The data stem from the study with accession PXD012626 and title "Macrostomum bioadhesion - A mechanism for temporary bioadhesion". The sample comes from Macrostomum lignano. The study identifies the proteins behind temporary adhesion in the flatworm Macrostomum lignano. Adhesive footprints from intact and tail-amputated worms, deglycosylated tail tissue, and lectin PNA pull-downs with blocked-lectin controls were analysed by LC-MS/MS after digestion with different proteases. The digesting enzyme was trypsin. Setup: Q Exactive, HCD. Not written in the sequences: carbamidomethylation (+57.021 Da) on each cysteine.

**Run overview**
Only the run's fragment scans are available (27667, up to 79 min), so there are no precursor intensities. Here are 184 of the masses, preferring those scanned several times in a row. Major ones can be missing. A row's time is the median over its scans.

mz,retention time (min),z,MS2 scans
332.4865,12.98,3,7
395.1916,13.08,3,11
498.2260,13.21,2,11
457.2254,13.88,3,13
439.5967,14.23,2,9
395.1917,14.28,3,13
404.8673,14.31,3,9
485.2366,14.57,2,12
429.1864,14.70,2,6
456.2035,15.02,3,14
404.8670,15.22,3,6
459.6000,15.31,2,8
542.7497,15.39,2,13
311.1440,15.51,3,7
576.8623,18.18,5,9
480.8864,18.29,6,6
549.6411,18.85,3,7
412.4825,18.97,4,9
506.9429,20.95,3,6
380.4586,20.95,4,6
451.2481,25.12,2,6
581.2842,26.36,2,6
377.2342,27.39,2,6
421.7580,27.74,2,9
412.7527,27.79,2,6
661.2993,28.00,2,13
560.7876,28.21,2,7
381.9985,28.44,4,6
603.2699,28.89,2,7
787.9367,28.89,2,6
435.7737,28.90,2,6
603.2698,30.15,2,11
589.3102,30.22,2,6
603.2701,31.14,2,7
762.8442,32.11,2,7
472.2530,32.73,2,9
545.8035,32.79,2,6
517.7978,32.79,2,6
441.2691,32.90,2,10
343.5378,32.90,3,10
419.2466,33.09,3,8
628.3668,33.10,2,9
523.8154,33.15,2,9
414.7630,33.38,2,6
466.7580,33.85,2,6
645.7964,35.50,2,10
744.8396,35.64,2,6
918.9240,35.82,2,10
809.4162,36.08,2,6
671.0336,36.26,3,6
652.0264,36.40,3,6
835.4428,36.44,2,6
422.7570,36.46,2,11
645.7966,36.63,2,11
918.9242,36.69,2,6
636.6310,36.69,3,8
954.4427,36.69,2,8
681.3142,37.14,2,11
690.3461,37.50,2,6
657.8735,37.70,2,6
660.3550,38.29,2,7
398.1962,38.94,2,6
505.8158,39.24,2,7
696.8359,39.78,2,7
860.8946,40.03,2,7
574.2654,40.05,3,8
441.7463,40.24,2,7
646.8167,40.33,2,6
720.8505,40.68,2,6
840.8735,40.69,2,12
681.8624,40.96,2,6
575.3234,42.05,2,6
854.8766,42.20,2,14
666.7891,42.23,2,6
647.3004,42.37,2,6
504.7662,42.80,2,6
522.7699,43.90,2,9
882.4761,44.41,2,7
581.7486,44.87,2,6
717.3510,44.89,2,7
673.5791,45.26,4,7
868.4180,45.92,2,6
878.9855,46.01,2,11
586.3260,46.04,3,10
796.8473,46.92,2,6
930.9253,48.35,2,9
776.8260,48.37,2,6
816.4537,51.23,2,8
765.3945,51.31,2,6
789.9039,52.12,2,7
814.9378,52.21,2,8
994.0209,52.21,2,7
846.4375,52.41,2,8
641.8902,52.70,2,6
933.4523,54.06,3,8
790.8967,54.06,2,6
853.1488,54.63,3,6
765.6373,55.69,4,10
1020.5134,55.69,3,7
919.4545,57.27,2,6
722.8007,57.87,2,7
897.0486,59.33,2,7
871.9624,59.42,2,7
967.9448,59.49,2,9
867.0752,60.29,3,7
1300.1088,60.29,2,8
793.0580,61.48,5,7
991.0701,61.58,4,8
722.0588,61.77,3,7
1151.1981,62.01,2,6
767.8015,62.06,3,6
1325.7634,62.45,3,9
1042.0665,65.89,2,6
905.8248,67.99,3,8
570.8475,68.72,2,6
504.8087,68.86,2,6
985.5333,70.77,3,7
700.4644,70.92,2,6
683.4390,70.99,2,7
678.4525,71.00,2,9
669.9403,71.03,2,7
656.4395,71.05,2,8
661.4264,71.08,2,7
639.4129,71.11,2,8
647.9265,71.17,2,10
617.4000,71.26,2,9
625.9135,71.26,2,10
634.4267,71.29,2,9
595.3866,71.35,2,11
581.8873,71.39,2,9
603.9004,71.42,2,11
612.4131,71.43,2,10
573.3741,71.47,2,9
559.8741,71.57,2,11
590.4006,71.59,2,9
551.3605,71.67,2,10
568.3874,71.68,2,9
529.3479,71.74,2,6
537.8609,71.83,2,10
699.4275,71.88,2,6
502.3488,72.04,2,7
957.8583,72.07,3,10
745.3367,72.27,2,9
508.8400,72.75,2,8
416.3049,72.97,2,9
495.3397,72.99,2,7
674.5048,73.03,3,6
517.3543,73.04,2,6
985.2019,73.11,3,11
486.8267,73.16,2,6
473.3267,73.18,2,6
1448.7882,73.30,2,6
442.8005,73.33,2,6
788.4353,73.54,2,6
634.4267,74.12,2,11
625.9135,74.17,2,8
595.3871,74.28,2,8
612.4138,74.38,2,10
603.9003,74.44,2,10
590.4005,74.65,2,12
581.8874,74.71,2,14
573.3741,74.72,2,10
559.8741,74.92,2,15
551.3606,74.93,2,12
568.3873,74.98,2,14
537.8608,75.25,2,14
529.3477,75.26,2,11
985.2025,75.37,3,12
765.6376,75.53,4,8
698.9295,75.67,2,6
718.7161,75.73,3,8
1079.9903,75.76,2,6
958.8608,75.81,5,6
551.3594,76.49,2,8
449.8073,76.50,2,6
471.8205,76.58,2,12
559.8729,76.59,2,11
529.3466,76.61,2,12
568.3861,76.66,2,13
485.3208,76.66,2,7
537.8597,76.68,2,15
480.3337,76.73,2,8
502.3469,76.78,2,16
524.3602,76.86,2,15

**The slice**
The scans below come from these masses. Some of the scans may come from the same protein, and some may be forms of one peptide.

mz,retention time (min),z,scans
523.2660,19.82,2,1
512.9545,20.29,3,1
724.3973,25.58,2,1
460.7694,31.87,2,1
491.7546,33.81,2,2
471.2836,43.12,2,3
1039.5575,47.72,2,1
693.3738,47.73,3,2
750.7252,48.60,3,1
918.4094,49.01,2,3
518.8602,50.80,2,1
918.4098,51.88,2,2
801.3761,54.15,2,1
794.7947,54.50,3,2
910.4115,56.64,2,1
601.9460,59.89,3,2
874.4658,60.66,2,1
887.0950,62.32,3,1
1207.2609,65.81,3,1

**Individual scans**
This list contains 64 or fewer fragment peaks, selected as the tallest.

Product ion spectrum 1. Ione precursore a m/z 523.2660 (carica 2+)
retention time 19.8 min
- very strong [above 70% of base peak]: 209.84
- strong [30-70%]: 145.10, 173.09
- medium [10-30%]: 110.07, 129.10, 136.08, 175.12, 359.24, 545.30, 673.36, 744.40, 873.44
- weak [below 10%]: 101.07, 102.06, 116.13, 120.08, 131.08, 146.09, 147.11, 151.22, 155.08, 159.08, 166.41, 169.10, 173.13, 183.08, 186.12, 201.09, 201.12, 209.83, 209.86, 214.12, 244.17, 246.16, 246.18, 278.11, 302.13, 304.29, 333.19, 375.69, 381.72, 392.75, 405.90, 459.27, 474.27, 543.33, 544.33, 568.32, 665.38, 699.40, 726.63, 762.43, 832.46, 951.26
Peptide: TAEAQADLAR [firm, 99%]
Source protein: C3H1-type domain-containing protein (A0A1I8I188)
Peak labels: 101.07 (immonium Q) | 102.06 (immonium E) | 145.10 (a2) | 155.08 (b2-H2O) | 173.09 (b2) | 175.12 (y1) | 246.16 (y2) | 302.13 (b3) | 359.24 (y3) | 474.27 (y4) | 545.30 (y5) | 673.36 (y6) | 744.40 (y7) | 873.44 (y8)

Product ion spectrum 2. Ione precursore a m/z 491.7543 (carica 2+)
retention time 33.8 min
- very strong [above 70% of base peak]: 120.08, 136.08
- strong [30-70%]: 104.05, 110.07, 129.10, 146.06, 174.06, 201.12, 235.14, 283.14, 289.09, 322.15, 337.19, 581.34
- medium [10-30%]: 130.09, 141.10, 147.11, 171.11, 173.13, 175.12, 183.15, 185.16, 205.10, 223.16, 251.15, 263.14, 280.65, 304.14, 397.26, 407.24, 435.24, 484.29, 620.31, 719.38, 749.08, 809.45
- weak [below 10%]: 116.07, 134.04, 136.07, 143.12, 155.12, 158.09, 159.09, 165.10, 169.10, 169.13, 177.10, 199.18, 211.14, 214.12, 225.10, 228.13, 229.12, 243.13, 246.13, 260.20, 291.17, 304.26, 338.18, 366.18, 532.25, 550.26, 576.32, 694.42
Peptide: [Acetyl]-MDLPSHIK [firm, 99%]
Source protein: Uncharacterized protein (BOX15_Mlig029045g1, A0A267EKK5)
Peak labels: 104.05 (immonium M) | 110.07 (immonium H) | 129.10 (y1-H2O) | 130.09 (y1-NH3) | 146.06 (a1) | 147.11 (y1) | 174.06 (b1) | 260.20 (y2) | 289.09 (b2) | 291.17 (y5²⁺) | 304.14 (internal-PSH-H2O) | 322.15 (internal-PSH) | 338.18 (internal-SHI) | 397.26 (y3) | 435.24 (internal-LPSH) | 484.29 (y4) | 581.34 (y5) | 694.42 (y6) | 809.45 (y7)

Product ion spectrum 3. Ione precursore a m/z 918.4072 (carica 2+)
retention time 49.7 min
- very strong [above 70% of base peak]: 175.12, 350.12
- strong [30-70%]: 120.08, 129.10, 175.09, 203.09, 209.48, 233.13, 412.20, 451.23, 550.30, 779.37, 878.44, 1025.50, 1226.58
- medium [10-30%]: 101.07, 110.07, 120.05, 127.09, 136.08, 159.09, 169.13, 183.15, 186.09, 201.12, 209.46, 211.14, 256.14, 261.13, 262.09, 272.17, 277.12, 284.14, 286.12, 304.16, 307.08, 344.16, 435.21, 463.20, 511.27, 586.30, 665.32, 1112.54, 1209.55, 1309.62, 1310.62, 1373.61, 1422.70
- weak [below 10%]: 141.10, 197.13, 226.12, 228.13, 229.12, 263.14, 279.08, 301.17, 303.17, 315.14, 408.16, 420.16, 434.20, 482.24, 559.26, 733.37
Peptide: AMM[Oxidation]IM[Oxidation]NSFVNDVFER [firm, 98%]
Source protein: Histone H2B (A0A1I8IDS8)
Peak labels: 120.08 (immonium F) | 175.09 (a2) | 175.12 (y1) | 203.09 (b2) | 233.13 (internal-M[Oxidation]I-CO) | 261.13 (internal-M[Oxidation]I) | 262.09 (internal-M[Oxidation]N) | 277.12 (internal-FE) | 279.08 (internal-MM[Oxidation]) | 286.12 (b3-CH4SO) | 304.16 (y2) | 350.12 (b3) | 408.16 (internal-M[Oxidation]IM[Oxidation]) | 434.20 (y3-NH3) | 435.21 (a4) | 451.23 (y3) | 463.20 (b4) | 550.30 (y4) | 665.32 (y5) | 779.37 (y6) | 878.44 (y7) | 1025.50 (y8) | 1112.54 (y9) | 1209.55 (y10-NH3) | 1226.58 (y10) | 1309.62 (y11-CH4SO) | 1310.62 (y11-CH4SO iso1) | 1373.61 (y11) | 1422.70 (y12-CH4SO)

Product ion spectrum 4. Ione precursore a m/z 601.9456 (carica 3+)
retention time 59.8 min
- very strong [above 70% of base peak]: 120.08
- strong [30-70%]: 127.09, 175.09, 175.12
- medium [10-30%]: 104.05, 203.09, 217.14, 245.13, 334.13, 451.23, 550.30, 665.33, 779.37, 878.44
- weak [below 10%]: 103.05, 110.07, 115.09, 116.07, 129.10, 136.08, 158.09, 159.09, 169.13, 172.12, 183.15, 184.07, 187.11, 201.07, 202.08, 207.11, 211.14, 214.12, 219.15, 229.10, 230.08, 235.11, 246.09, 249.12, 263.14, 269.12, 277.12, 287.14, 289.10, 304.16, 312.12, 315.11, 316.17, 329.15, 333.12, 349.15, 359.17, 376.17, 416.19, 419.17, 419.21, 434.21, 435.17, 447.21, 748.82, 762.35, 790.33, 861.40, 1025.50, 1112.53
Relative to scan 3, this peptide measures about 31.98 Da lighter. Shared peaks include that scan's y2, y3, y4, y5, y6, y7, y8 and y9.
Peptide: AMMIMNSFVNDVFER [firm, 99%]
Source protein: Histone H2B (A0A1I8IDS8)
Peak labels: 104.05 (immonium M) | 120.08 (immonium F) | 158.09 (y1-NH3) | 175.09 (a2) | 175.12 (y1) | 184.07 (internal-NS-H2O) | 202.08 (internal-NS) | 203.09 (b2) | 207.11 (internal-SF-CO) | 214.12 (internal-VN) | 217.14 (internal-MI-CO) | 230.08 (internal-ND) | 235.11 (internal-SF) | 245.13 (internal-MI) | 246.09 (internal-MN) | 249.12 (internal-FE-CO) | 277.12 (internal-FE) | 287.14 (y2-NH3) | 304.16 (y2) | 315.11 (internal-MNS-H2O) | 329.15 (internal-VND) | 333.12 (internal-MNS) | 334.13 (b3) | 349.15 (internal-NSF) | 359.17 (internal-IMN) | 376.17 (internal-MMI) | 419.21 (a4) | 434.21 (y3-NH3) | 447.21 (b4) | 451.23 (y3) | 550.30 (y4) | 665.33 (y5) | 762.35 (y6-NH3) | 779.37 (y6) | 861.40 (y7-NH3) | 878.44 (y7) | 1025.50 (y8) | 1112.53 (y9)

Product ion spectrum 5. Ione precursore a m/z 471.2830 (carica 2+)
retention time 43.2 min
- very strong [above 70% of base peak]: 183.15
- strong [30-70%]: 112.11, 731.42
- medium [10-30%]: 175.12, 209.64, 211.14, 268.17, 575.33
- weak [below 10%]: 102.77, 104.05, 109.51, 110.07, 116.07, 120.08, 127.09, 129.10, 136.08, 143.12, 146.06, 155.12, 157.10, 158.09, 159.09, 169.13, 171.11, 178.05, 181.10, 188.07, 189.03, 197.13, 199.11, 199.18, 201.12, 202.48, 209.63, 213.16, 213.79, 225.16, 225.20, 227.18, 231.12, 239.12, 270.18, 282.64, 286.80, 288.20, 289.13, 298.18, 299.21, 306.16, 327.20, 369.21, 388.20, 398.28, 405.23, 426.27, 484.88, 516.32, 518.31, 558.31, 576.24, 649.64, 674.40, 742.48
Peptide: unidentified

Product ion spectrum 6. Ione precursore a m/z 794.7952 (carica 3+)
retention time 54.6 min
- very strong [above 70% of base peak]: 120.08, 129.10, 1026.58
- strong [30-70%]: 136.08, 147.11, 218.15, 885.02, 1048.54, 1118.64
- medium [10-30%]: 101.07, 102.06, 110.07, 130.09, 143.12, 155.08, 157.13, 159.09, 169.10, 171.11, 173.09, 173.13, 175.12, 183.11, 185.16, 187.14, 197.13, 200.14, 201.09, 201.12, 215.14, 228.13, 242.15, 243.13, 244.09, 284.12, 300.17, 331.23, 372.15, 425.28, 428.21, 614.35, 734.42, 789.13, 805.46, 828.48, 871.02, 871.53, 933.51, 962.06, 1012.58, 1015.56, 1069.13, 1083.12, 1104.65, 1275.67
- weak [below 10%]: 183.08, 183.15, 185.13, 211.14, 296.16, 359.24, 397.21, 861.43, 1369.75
Peptide: STISSREIQTAVRLLLPGELAK [good, 90%]
Source protein: Histone H2B (A0A1I8IDS8)
Peak labels: 101.07 (immonium Q) | 102.06 (immonium E) | 129.10 (y1-H2O) | 130.09 (y1-NH3) | 147.11 (y1) | 200.14 (y2-H2O) | 201.12 (y2-NH3) | 218.15 (y2) | 284.12 (internal-PGE) | 331.23 (y3) | 397.21 (internal-LPGE) | 614.35 (y6) | 789.13 (p-NH3³⁺) | 828.48 (b15²⁺) | 885.02 (b16²⁺) | 962.06 (b18²⁺) | 1026.58 (b19²⁺) | 1083.12 (b20²⁺) | 1118.64 (b21²⁺)

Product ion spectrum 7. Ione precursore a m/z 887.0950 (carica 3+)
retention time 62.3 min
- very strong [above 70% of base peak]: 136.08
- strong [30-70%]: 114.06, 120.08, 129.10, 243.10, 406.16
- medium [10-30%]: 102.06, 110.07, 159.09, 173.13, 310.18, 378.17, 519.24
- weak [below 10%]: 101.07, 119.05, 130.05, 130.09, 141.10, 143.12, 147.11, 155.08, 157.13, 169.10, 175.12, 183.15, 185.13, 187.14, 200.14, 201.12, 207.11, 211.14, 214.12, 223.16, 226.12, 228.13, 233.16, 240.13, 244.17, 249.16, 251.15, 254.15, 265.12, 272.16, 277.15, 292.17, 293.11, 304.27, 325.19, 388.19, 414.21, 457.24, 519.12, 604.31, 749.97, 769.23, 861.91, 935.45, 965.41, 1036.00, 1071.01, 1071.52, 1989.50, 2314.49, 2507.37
Peptide: [Acetyl]-AEYLASIFGTEKDKVNCSFFYK [firm, 99%]
Source protein: Uncharacterized protein (BOX15_Mlig026517g1, A0A267FCX4)
Peak labels: 102.06 (immonium E) | 114.06 (b1) | 120.08 (immonium F) | 129.10 (y1-H2O) | 130.09 (y1-NH3) | 136.08 (immonium Y) | 147.11 (y1) | 157.13 (internal-LA-CO) | 173.13 (internal-SI-CO) | 185.13 (internal-LA) | 201.12 (internal-SI) | 214.12 (internal-VN) | 243.10 (b2) | 249.16 (internal-YL-CO) | 254.15 (internal-LAS-H2O) | 265.12 (internal-EY-CO) | 272.16 (internal-LAS) | 277.15 (internal-YL) | 292.17 (y2-H2O) | 293.11 (internal-EY) | 310.18 (y2) | 378.17 (a3) | 406.16 (b3) | 457.24 (y3) | 519.24 (b4) | 604.31 (y4) | 861.91 (y14²⁺) | 935.45 (y15²⁺) | 965.41 (y7) | 1071.01 (y18²⁺) | 1071.52 (y18²⁺ iso1)

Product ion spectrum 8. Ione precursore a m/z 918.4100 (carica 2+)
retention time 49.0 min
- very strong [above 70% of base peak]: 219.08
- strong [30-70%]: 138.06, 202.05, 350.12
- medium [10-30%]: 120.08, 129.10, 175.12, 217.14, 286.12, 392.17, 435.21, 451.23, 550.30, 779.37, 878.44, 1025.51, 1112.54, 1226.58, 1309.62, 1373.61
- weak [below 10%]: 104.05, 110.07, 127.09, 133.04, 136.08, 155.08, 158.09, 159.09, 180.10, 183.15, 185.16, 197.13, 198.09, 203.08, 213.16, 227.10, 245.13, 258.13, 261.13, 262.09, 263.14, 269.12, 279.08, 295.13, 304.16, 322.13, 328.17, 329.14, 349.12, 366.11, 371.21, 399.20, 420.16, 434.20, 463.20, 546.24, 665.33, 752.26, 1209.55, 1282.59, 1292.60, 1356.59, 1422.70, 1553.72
Same precursor as scan 3. A modification may sit on another residue here, which would move the fragments between the two sites. Recurring here: that scan's y4, y5, y6, y7, y8, y9, y10 and y11.
Peptide: AM[Oxidation]MIM[Oxidation]NSFVNDVFER [good, 90%]; alternatively AMM[Oxidation]IM[Oxidation]NSFVNDVFER [speculative, 5%]
Same sequence; the site is what is uncertain.
Source protein: Histone H2B (A0A1I8IDS8)
Peak labels (first sequence): 104.05 (immonium M) | 120.08 (immonium F) | 155.08 (b2-CH4SO) | 158.09 (y1-NH3) | 175.12 (y1) | 217.14 (internal-MI-CO) | 219.08 (b2) | 245.13 (internal-MI) | 261.13 (internal-IM[Oxidation]) | 262.09 (internal-M[Oxidation]N) | 279.08 (internal-M[Oxidation]M) | 286.12 (b3-CH4SO) | 304.16 (y2) | 322.13 (a3) | 329.14 (internal-VND) | 349.12 (internal-M[Oxidation]NS) | 350.12 (b3) | 392.17 (internal-M[Oxidation]MI) | 399.20 (b4-CH4SO) | 434.20 (y3-NH3) | 435.21 (a4) | 451.23 (y3) | 463.20 (b4) | 546.24 (b5-CH4SO) | 550.30 (y4) | 665.33 (y5) | 779.37 (y6) | 878.44 (y7) | 1025.51 (y8) | 1112.54 (y9) | 1209.55 (y10-NH3) | 1226.58 (y10) | 1309.62 (y11-CH4SO) | 1356.59 (y11-NH3) | 1373.61 (y11) | 1422.70 (y12-CH4SO)

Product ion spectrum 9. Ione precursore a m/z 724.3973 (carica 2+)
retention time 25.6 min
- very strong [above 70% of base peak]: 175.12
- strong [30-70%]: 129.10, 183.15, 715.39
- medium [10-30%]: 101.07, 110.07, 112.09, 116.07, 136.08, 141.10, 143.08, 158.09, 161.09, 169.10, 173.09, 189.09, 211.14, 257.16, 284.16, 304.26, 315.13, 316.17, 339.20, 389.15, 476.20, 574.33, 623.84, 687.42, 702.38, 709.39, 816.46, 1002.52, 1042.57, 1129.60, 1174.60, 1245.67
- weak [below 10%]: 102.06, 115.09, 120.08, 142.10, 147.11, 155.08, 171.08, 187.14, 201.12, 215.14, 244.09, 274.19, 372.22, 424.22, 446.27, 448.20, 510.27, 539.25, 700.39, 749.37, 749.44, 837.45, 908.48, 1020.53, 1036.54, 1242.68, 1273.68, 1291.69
Peptide: STISSREIQTAVR [firm, 99%]
Source protein: Histone H2B (A0A1I8IDS8)
Peak labels: 101.07 (immonium Q) | 102.06 (immonium E) | 112.09 (immonium R-NH3) | 155.08 (internal-TA-H2O) | 158.09 (y1-NH3) | 161.09 (a2) | 171.08 (b2-H2O) | 173.09 (internal-TA) | 175.12 (y1) | 187.14 (internal-TI-CO) | 189.09 (b2) | 201.12 (internal-IS) | 215.14 (internal-TI) | 257.16 (y2-NH3) | 274.19 (y2) | 284.16 (b3-H2O) | 446.27 (y4) | 574.33 (y5) | 687.42 (y6) | 715.39 (p-H2O²⁺) | 816.46 (y7) | 1002.52 (b9) | 1042.57 (y9-NH3) | 1129.60 (y10-NH3) | 1174.60 (b11) | 1242.68 (y11-NH3) | 1245.67 (a12) | 1273.68 (b12)

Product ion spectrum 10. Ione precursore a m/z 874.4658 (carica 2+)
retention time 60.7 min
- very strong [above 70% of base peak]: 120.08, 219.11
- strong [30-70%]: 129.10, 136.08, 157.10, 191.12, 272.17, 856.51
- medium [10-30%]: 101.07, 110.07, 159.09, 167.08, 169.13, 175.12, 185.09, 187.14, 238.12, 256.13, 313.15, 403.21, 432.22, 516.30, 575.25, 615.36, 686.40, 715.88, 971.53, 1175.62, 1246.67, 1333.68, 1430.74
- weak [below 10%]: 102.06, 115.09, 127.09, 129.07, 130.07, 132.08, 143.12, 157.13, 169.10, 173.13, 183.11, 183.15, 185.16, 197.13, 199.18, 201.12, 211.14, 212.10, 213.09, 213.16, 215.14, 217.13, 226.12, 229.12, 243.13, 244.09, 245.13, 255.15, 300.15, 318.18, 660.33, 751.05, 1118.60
Peptide: FAVPSAGFDGLAVLMPR [firm, 99%]
Source protein: Acetyltransferase (A0A1I8GMS6)
Peak labels: 101.07 (internal-AG-CO) | 120.08 (immonium F) | 129.07 (internal-AG) | 157.10 (internal-PS-CO) | 167.08 (internal-PS-H2O) | 169.13 (internal-VP-CO) | 175.12 (y1) | 185.09 (internal-PS) | 185.16 (internal-VL-CO) | 191.12 (a2) | 197.13 (internal-VP) | 213.16 (internal-VL) | 219.11 (b2) | 238.12 (internal-PSA-H2O) | 255.15 (y2-NH3) | 256.13 (internal-PSA) | 272.17 (y2) | 313.15 (internal-PSAG) | 318.18 (b3) | 403.21 (y3) | 516.30 (y4) | 575.25 (internal-PSAGFD) | 615.36 (y5) | 686.40 (y6) | 715.88 (y14²⁺) | 856.51 (y8) | 971.53 (y9) | 1118.60 (y10) | 1175.62 (y11) | 1246.67 (y12) | 1333.68 (y13) | 1430.74 (y14)

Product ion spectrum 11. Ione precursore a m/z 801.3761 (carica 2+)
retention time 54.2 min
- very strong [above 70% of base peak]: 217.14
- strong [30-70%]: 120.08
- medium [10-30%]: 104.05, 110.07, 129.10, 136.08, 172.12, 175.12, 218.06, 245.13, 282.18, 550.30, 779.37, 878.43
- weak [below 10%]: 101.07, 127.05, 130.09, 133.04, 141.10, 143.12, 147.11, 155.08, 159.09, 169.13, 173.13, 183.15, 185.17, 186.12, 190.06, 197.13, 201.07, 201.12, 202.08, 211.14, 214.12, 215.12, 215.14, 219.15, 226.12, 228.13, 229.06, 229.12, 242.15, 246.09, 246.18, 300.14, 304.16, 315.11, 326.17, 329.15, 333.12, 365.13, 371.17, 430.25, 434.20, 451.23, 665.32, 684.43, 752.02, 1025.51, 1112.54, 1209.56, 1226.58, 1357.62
Compared with scan 4, the neutral mass is about 202.08 Da lighter. Recurring here: that scan's y2, y3, y4, y5, y6, y7, y8 and y9. Moved by the same mass: that scan's b4 to 245.13 (b2 here).
Peptide: MIMNSFVNDVFER [firm, 99%]
Source protein: Histone H2B (A0A1I8IDS8)
Peak labels: 104.05 (immonium M) | 120.08 (immonium F) | 175.12 (y1) | 186.12 (internal-VN-CO) | 202.08 (internal-NS) | 214.12 (internal-VN) | 217.14 (a2) | 245.13 (b2) | 246.09 (internal-MN) | 304.16 (y2) | 315.11 (internal-MNS-H2O) | 329.15 (internal-VND) | 333.12 (internal-MNS) | 434.20 (y3-NH3) | 451.23 (y3) | 550.30 (y4) | 665.32 (y5) | 779.37 (y6) | 878.43 (y7) | 1025.51 (y8) | 1112.54 (y9) | 1209.56 (y10-NH3) | 1226.58 (y10) | 1357.62 (y11)

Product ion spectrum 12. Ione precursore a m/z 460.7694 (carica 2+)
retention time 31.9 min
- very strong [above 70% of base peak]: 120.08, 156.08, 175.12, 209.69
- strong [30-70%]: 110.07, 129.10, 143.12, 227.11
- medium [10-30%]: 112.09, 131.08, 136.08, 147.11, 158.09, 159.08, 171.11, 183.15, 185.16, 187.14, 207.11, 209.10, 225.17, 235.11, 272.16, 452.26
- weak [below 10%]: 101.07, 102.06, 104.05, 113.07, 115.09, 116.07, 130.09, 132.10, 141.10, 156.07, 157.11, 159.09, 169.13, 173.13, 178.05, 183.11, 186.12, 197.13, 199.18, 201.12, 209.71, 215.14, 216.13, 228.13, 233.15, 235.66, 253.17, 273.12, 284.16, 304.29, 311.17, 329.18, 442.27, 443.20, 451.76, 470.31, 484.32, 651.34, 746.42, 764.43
Peptide: RLTLFDR [fair, 65%]; alternatively something else [speculative, 35%]
Source protein: Adenylate cyclase type 9 (A0A1I8JIK1), if the peptide is right
Peak labels: 112.09 (immonium R-NH3) | 120.08 (immonium F) | 157.11 (y1-H2O) | 158.09 (y1-NH3) | 175.12 (y1) | 253.17 (b2-NH3) | 273.12 (y2-NH3) | 451.76 (p-H2O²⁺) | 452.26 (p-NH3²⁺) | 484.32 (b4) | 651.34 (y5) | 746.42 (b6) | 764.43 (y6)

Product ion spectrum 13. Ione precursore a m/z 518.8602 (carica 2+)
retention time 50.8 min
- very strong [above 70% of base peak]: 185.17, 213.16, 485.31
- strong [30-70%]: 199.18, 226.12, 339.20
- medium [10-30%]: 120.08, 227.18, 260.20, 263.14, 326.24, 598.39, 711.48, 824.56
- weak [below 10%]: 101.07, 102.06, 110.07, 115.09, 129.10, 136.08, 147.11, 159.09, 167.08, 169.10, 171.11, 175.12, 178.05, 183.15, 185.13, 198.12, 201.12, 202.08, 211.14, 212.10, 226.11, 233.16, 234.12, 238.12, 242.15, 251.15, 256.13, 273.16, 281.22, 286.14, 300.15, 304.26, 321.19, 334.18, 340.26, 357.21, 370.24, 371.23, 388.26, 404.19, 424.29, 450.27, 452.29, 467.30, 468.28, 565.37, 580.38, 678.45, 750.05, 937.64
Peptide: VLLILPQLK [firm, 99%]
Source protein: U2A'/phosphoprotein 32 family A C-terminal domain-containing protein (BOX15_Mlig021371g5, A0A267G8E3)
Peak labels: 101.07 (immonium Q) | 129.10 (y1-H2O) | 147.11 (y1) | 183.15 (internal-LP-CO) | 185.17 (a2) | 198.12 (internal-PQ-CO) | 199.18 (internal-LL-CO) | 211.14 (internal-LP) | 213.16 (b2) | 226.12 (internal-PQ) | 227.18 (internal-LL) | 242.15 (internal-QL) | 260.20 (y2) | 326.24 (b3) | 339.20 (internal-LPQ) | 340.26 (internal-LLI) | 370.24 (y3-H2O) | 371.23 (y3-NH3) | 388.26 (y3) | 452.29 (internal-ILPQ) | 467.30 (y4-H2O) | 468.28 (y4-NH3) | 485.31 (y4) | 598.39 (y5) | 711.48 (y6) | 824.56 (y7) | 937.64 (y8)

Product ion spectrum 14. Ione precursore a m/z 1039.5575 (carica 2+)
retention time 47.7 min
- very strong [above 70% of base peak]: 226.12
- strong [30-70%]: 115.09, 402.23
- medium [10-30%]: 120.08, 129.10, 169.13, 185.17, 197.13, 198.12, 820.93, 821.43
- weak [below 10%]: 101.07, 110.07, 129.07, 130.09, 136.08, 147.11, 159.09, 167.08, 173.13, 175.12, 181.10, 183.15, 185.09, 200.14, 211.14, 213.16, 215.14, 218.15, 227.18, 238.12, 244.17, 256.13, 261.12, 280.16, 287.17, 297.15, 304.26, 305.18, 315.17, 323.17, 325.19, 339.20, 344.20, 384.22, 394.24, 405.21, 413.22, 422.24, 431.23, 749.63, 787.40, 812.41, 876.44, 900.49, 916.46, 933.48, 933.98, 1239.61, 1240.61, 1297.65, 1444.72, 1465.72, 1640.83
Peptide: LVPQPVFSFYLNRDPSAK [firm, 99%]
Source protein: Uncharacterized protein (BOX15_Mlig006455g3, A0A267DDF3)
Peak labels: 101.07 (immonium Q) | 120.08 (immonium F) | 129.10 (y1-H2O) | 130.09 (y1-NH3) | 136.08 (immonium Y) | 147.11 (y1) | 185.17 (a2) | 200.14 (y2-H2O) | 213.16 (b2) | 218.15 (y2) | 238.12 (internal-PSA-H2O) | 256.13 (internal-PSA) | 287.17 (y3-H2O) | 305.18 (y3) | 323.17 (internal-PQP) | 325.19 (internal-VPQ) | 344.20 (internal-PVF) | 384.22 (y4-H2O) | 402.23 (y4) | 422.24 (internal-VPQP) | 431.23 (internal-PVFS) | 787.40 (y7) | 812.41 (y14-NH3²⁺) | 820.93 (y14²⁺) | 821.43 (y14²⁺ iso1) | 876.44 (y15-NH3²⁺) | 900.49 (y8) | 933.48 (y16²⁺) | 933.98 (y16²⁺ iso1) | 1297.65 (y11) | 1444.72 (y12) | 1640.83 (y14)

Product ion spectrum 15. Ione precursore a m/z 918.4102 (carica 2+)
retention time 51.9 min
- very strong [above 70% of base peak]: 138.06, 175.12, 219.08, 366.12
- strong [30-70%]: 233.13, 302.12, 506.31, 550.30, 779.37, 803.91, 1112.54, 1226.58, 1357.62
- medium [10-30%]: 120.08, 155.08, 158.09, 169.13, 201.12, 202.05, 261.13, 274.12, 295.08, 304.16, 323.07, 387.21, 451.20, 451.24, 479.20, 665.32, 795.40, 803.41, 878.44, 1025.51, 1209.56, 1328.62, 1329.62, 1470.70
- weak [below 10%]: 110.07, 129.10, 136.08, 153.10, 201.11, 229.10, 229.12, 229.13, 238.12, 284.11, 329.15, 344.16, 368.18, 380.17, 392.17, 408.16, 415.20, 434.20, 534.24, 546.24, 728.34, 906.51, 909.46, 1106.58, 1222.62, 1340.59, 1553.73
Same precursor as scan 8, but 3 min later. A modification may sit on another residue here, which would move the fragments between the two sites. Shared peaks include that scan's y3, y4, y5, y6, y7, y8, y9 and y10.
Peptide: AM[Oxidation]M[Oxidation]IMNSFVNDVFER [firm, 99%]
Source protein: Histone H2B (A0A1I8IDS8)
Peak labels: 120.08 (immonium F) | 155.08 (b2-CH4SO) | 158.09 (y1-NH3) | 175.12 (y1) | 219.08 (b2) | 233.13 (internal-M[Oxidation]I-CO) | 261.13 (internal-M[Oxidation]I) | 295.08 (internal-M[Oxidation]M[Oxidation]) | 302.12 (b3-CH4SO) | 304.16 (y2) | 329.15 (internal-VND) | 366.12 (b3) | 392.17 (internal-M[Oxidation]IM) | 408.16 (internal-M[Oxidation]M[Oxidation]I) | 415.20 (b4-CH4SO) | 434.20 (y3-NH3) | 451.24 (y3) | 479.20 (b4) | 546.24 (b5-CH4SO) | 550.30 (y4) | 665.32 (y5) | 779.37 (y6) | 878.44 (y7) | 1025.51 (y8) | 1112.54 (y9) | 1209.56 (y10-NH3) | 1226.58 (y10) | 1340.59 (y11-NH3) | 1357.62 (y11) | 1470.70 (y12)

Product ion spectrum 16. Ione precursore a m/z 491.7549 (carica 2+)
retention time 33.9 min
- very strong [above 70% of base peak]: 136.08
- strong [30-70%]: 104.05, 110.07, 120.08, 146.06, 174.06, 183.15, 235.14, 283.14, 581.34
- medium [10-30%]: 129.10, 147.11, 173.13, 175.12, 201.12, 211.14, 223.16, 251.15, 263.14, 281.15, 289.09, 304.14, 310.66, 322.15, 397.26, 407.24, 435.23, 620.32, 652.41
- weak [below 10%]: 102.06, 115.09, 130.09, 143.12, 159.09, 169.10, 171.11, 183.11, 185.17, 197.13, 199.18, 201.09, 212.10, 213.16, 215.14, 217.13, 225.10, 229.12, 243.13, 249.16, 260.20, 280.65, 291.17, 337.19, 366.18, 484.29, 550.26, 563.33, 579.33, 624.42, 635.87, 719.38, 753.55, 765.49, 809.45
Same precursor as scan 2 and at about the same time. Shared peaks include scan 2's b2, y1, y2, y3, y4, y5, y5²⁺ and y7.
Peptide: [Acetyl]-MDLPSHIK [firm, 99%]
Source protein: Uncharacterized protein (BOX15_Mlig029045g1, A0A267EKK5)
Peak labels: 104.05 (immonium M) | 110.07 (immonium H) | 129.10 (y1-H2O) | 130.09 (y1-NH3) | 146.06 (a1) | 147.11 (y1) | 174.06 (b1) | 260.20 (y2) | 289.09 (b2) | 291.17 (y5²⁺) | 304.14 (internal-PSH-H2O) | 322.15 (internal-PSH) | 397.26 (y3) | 435.23 (internal-LPSH) | 484.29 (y4) | 563.33 (y5-H2O) | 581.34 (y5) | 809.45 (y7)

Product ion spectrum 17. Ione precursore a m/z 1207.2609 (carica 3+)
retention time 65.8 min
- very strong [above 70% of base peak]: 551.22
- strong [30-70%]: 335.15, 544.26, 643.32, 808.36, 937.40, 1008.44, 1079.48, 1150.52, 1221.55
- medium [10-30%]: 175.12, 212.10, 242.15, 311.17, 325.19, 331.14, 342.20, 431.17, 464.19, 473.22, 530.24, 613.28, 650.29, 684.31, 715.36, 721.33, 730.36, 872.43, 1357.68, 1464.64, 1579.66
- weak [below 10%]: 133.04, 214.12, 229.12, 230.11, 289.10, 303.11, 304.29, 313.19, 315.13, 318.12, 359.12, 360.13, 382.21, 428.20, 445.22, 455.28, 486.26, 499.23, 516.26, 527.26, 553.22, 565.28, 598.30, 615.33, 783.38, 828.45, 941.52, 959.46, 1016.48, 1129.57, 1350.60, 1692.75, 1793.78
Peptide: no peptide assigned

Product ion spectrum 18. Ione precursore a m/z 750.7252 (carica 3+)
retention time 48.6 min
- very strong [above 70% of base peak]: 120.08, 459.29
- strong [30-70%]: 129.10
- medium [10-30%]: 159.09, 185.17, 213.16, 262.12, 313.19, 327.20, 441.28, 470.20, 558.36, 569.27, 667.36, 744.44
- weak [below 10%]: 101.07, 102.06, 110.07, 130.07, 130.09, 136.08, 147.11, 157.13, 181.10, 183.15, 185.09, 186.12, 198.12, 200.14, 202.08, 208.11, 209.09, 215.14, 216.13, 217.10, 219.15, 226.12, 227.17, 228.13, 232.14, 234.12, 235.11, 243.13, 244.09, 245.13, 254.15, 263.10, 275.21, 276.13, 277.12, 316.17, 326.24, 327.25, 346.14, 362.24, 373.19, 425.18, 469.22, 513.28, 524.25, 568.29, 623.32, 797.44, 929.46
Peptide: QPFNVVFDTGSSNLWVPSKK [good, 90%]
Source protein: Uncharacterized protein (BOX15_Mlig006455g3, A0A267DDF3)
Peak labels: 101.07 (a1) | 120.08 (immonium F) | 129.10 (y1-H2O) | 130.09 (y1-NH3) | 147.11 (y1) | 159.09 (immonium W) | 185.09 (internal-PS) | 198.12 (a2) | 200.14 (internal-NL-CO) | 202.08 (internal-SN) | 208.11 (b2-H2O) | 209.09 (b2-NH3) | 216.13 (internal-SK) | 226.12 (b2) | 228.13 (internal-NL) | 234.12 (internal-FN-CO) | 235.11 (internal-FD-CO) | 245.13 (internal-PF) | 262.12 (internal-FN) | 263.10 (internal-FD) | 275.21 (y2) | 313.19 (internal-NVV) | 362.24 (y3) | 373.19 (b3) | 441.28 (y4-H2O) | 459.29 (y4) | 469.22 (b4-H2O) | 470.20 (b4-NH3) | 513.28 (internal-NLWV) | 558.36 (y5) | 568.29 (b5-H2O) | 569.27 (b5-NH3) | 667.36 (b6-H2O) | 744.44 (y6) | 929.46 (b8-H2O)

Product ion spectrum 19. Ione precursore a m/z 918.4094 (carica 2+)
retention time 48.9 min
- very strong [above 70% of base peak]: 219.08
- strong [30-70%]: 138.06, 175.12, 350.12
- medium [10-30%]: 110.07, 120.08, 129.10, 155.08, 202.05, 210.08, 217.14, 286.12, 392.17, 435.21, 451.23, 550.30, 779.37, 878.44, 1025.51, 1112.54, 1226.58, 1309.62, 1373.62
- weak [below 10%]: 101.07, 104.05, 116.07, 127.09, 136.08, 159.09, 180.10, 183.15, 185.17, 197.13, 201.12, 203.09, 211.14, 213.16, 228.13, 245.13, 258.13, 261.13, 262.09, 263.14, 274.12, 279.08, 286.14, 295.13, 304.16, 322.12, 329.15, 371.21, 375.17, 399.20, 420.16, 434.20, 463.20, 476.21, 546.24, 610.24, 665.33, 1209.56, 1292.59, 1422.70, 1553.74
Same precursor as scan 8 and at about the same time. The peaks in common include that scan's y4, y5, y6, y7, y8, y9, y10 and y11.
Peptide: AM[Oxidation]MIM[Oxidation]NSFVNDVFER [good, 90%]; alternatively AMM[Oxidation]IM[Oxidation]NSFVNDVFER [speculative, 5%]
Same sequence; the site is what is uncertain.
Source protein: Histone H2B (A0A1I8IDS8)
Peak labels (first sequence): 104.05 (immonium M) | 120.08 (immonium F) | 155.08 (b2-CH4SO) | 175.12 (y1) | 217.14 (internal-MI-CO) | 219.08 (b2) | 245.13 (internal-MI) | 261.13 (internal-IM[Oxidation]) | 262.09 (internal-M[Oxidation]N) | 279.08 (internal-M[Oxidation]M) | 286.12 (b3-CH4SO) | 304.16 (y2) | 322.12 (a3) | 329.15 (internal-VND) | 350.12 (b3) | 375.17 (internal-IM[Oxidation]N) | 392.17 (internal-M[Oxidation]MI) | 399.20 (b4-CH4SO) | 434.20 (y3-NH3) | 435.21 (a4) | 451.23 (y3) | 463.20 (b4) | 476.21 (internal-FVND) | 546.24 (b5-CH4SO) | 550.30 (y4) | 610.24 (b5) | 665.33 (y5) | 779.37 (y6) | 878.44 (y7) | 1025.51 (y8) | 1112.54 (y9) | 1209.56 (y10-NH3) | 1226.58 (y10) | 1309.62 (y11-CH4SO) | 1373.62 (y11) | 1422.70 (y12-CH4SO) | 1553.74 (y13-CH4SO)

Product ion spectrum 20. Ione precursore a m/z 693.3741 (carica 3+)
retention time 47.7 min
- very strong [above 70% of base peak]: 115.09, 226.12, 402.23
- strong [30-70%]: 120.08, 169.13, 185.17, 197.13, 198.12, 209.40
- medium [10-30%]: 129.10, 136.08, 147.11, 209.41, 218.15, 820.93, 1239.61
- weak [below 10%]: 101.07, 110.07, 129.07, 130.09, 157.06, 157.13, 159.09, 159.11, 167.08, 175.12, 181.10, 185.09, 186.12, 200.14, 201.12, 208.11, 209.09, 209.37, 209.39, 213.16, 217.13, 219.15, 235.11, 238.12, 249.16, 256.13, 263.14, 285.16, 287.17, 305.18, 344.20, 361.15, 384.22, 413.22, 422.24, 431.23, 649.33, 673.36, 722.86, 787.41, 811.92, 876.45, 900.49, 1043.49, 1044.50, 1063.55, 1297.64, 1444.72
The same neutral mass as scan 14, in a different charge state and at about the same time. The peaks in common include scan 14's y2, y3, y4, y7, y8, y11, y12 and y14²⁺.
Peptide: LVPQPVFSFYLNRDPSAK [firm, 99%]
Source protein: Uncharacterized protein (BOX15_Mlig006455g3, A0A267DDF3)
Peak labels: 101.07 (immonium Q) | 120.08 (immonium F) | 129.10 (y1-H2O) | 130.09 (y1-NH3) | 136.08 (immonium Y) | 147.11 (y1) | 185.17 (a2) | 200.14 (y2-H2O) | 201.12 (y2-NH3) | 213.16 (b2) | 218.15 (y2) | 238.12 (internal-PSA-H2O) | 256.13 (internal-PSA) | 287.17 (y3-H2O) | 305.18 (y3) | 344.20 (internal-PVF) | 384.22 (y4-H2O) | 402.23 (y4) | 422.24 (internal-VPQP) | 431.23 (internal-PVFS) | 649.33 (y11²⁺) | 673.36 (y6) | 722.86 (y12²⁺) | 787.41 (y7) | 811.92 (y14-H2O²⁺) | 820.93 (y14²⁺) | 876.45 (y15-NH3²⁺) | 900.49 (y8) | 1063.55 (y9) | 1297.64 (y11) | 1444.72 (y12)

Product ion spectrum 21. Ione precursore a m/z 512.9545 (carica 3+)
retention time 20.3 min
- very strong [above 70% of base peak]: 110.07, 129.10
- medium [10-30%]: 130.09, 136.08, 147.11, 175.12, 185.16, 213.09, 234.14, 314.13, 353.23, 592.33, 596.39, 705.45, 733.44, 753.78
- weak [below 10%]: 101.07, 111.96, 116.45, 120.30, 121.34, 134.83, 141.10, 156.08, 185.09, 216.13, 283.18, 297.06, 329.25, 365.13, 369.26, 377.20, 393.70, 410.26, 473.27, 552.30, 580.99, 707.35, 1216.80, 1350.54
Peptide: VLRQVHPDTGISSK [firm, 99%]
Source protein: Histone H2B (A0A1I8IDS8)
Peak labels: 101.07 (immonium Q) | 110.07 (immonium H) | 129.10 (y1-H2O) | 130.09 (y1-NH3) | 147.11 (y1) | 185.09 (internal-PD-CO) | 185.16 (a2) | 213.09 (internal-PD) | 216.13 (y2-H2O) | 234.14 (y2) | 314.13 (internal-PDT) | 369.26 (b3) | 393.70 (y8-H2O²⁺) | 473.27 (b8²⁺) | 552.30 (b10²⁺) | 592.33 (y6) | 596.39 (b5) | 705.45 (a6) | 707.35 (y7) | 733.44 (b6)

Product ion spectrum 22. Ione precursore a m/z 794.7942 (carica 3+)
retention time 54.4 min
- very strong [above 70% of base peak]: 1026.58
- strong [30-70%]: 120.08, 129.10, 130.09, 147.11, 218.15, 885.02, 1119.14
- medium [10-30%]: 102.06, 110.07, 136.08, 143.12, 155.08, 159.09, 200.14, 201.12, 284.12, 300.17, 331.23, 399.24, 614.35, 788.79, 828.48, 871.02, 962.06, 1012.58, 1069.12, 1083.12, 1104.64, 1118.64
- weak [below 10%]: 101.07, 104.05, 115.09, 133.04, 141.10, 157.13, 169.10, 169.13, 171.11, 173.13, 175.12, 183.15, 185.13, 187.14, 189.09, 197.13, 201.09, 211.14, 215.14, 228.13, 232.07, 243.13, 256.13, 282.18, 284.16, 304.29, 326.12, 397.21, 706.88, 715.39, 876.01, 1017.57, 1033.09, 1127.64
Same precursor as scan 6 and at about the same time. Shared peaks include scan 6's b18²⁺, b19²⁺, b20²⁺, b21²⁺, y1, y2, y3 and y6.
Peptide: STISSREIQTAVRLLLPGELAK [good, 90%]
Source protein: Histone H2B (A0A1I8IDS8)
Peak labels: 101.07 (immonium Q) | 102.06 (immonium E) | 129.10 (y1-H2O) | 130.09 (y1-NH3) | 143.12 (internal-AV-CO) | 147.11 (y1) | 155.08 (internal-PG) | 157.13 (internal-LA-CO) | 171.11 (internal-AV) | 183.15 (internal-LP-CO) | 185.13 (internal-LA) | 187.14 (internal-TI-CO) | 189.09 (b2) | 197.13 (internal-TI-H2O) | 200.14 (y2-H2O) | 201.12 (y2-NH3) | 211.14 (internal-LP) | 215.14 (internal-TI) | 218.15 (y2) | 243.13 (internal-EI) | 284.12 (internal-PGE) | 284.16 (b3-H2O) | 331.23 (y3) | 397.21 (internal-LPGE) | 614.35 (y6) | 706.88 (b13-NH3²⁺) | 715.39 (b13²⁺) | 788.79 (p-H2O³⁺) | 828.48 (b15²⁺) | 885.02 (b16²⁺) | 962.06 (b18²⁺) | 1017.57 (b19-H2O²⁺) | 1026.58 (b19²⁺) | 1083.12 (b20²⁺) | 1118.64 (b21²⁺) | 1119.14 (b21²⁺ iso1)

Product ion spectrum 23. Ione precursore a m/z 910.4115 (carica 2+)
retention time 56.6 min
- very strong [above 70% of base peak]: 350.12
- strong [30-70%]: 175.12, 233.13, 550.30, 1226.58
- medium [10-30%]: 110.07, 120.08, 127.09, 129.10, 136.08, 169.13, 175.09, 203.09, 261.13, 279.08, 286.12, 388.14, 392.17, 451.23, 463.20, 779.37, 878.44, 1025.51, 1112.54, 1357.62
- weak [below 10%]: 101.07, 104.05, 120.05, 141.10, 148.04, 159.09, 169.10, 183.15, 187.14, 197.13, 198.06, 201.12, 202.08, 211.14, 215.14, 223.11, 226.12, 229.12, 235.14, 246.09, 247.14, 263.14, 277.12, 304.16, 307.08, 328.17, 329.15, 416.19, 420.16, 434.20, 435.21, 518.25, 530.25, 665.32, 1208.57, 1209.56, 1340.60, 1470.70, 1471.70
Relative to scan 3, this peptide measures about 15.99 Da lighter. Recurring here: scan 3's y3, y4, y5, y6, y7, y8, y9 and y10. Shifted by that mass: that scan's y11 to 1357.62.
Peptide: AMM[Oxidation]IMNSFVNDVFER [firm, 98%]
Source protein: Histone H2B (A0A1I8IDS8)
Peak labels: 104.05 (immonium M) | 120.08 (immonium F) | 175.09 (a2) | 175.12 (y1) | 202.08 (internal-NS) | 203.09 (b2) | 233.13 (internal-M[Oxidation]I-CO) | 246.09 (internal-MN) | 247.14 (internal-FV) | 261.13 (internal-M[Oxidation]I) | 277.12 (internal-FE) | 279.08 (internal-MM[Oxidation]) | 286.12 (b3-CH4SO) | 304.16 (y2) | 329.15 (internal-VND) | 350.12 (b3) | 392.17 (internal-MM[Oxidation]I) | 434.20 (y3-NH3) | 435.21 (a4) | 451.23 (y3) | 463.20 (b4) | 530.25 (b5-CH4SO) | 550.30 (y4) | 665.32 (y5) | 779.37 (y6) | 878.44 (y7) | 1025.51 (y8) | 1112.54 (y9) | 1208.57 (y10-H2O) | 1209.56 (y10-NH3) | 1226.58 (y10) | 1340.60 (y11-NH3) | 1357.62 (y11) | 1470.70 (y12) | 1471.70 (y12 iso1)

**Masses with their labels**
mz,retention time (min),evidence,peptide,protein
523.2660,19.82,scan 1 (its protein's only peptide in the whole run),TAEAQADLAR,C3H1-type domain-containing protein (A0A1I8I188) (rests on one peptide)
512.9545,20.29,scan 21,VLRQVHPDTGISSK,Histone H2B (A0A1I8IDS8)
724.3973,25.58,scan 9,STISSREIQTAVR,Histone H2B (A0A1I8IDS8)
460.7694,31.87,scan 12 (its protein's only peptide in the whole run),RLTLFDR (uncertain),"Adenylate cyclase type 9 (A0A1I8JIK1), if the peptide is right (rests on one peptide)"
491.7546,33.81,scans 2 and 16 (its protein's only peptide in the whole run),[Acetyl]-MDLPSHIK,Uncharacterized protein (A0A267EKK5) (rests on one peptide)
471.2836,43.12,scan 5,unknown,-
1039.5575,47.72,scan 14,LVPQPVFSFYLNRDPSAK,Uncharacterized protein (A0A267DDF3)
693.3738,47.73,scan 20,LVPQPVFSFYLNRDPSAK,Uncharacterized protein (A0A267DDF3)
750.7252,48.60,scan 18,QPFNVVFDTGSSNLWVPSKK,Uncharacterized protein (A0A267DDF3)
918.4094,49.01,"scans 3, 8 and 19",AMM[Oxidation]IM[Oxidation]NSFVNDVFER,Histone H2B (A0A1I8IDS8)
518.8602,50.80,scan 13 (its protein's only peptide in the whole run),VLLILPQLK,U2A'/phosphoprotein 32 family A C-terminal domain-containing protein (A0A267G8E3) (rests on one peptide)
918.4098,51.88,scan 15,AM[Oxidation]M[Oxidation]IMNSFVNDVFER,Histone H2B (A0A1I8IDS8)
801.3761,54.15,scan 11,MIMNSFVNDVFER,Histone H2B (A0A1I8IDS8)
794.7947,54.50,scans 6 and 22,STISSREIQTAVRLLLPGELAK,Histone H2B (A0A1I8IDS8)
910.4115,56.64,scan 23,AMM[Oxidation]IMNSFVNDVFER,Histone H2B (A0A1I8IDS8)
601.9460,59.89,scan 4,AMMIMNSFVNDVFER,Histone H2B (A0A1I8IDS8)
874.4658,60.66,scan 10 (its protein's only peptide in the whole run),FAVPSAGFDGLAVLMPR,Acetyltransferase (A0A1I8GMS6) (rests on one peptide)
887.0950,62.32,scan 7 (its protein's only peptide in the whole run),[Acetyl]-AEYLASIFGTEKDKVNCSFFYK,Uncharacterized protein (A0A267FCX4) (rests on one peptide)
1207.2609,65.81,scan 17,unknown,-

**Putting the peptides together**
- Scans 3, 4, 6, 8, 9, 11, 15, 19, 21, 22 and 23: 5 peptides of Histone H2B (A0A1I8IDS8). These scans cover residues 259-287 and 302-323 of its 565 residues.
- Scans 14, 18 and 20: 2 peptides of Uncharacterized protein (BOX15_Mlig006455g3, A0A267DDF3). These scans cover residues 84-103 and 206-223 of its 421 residues.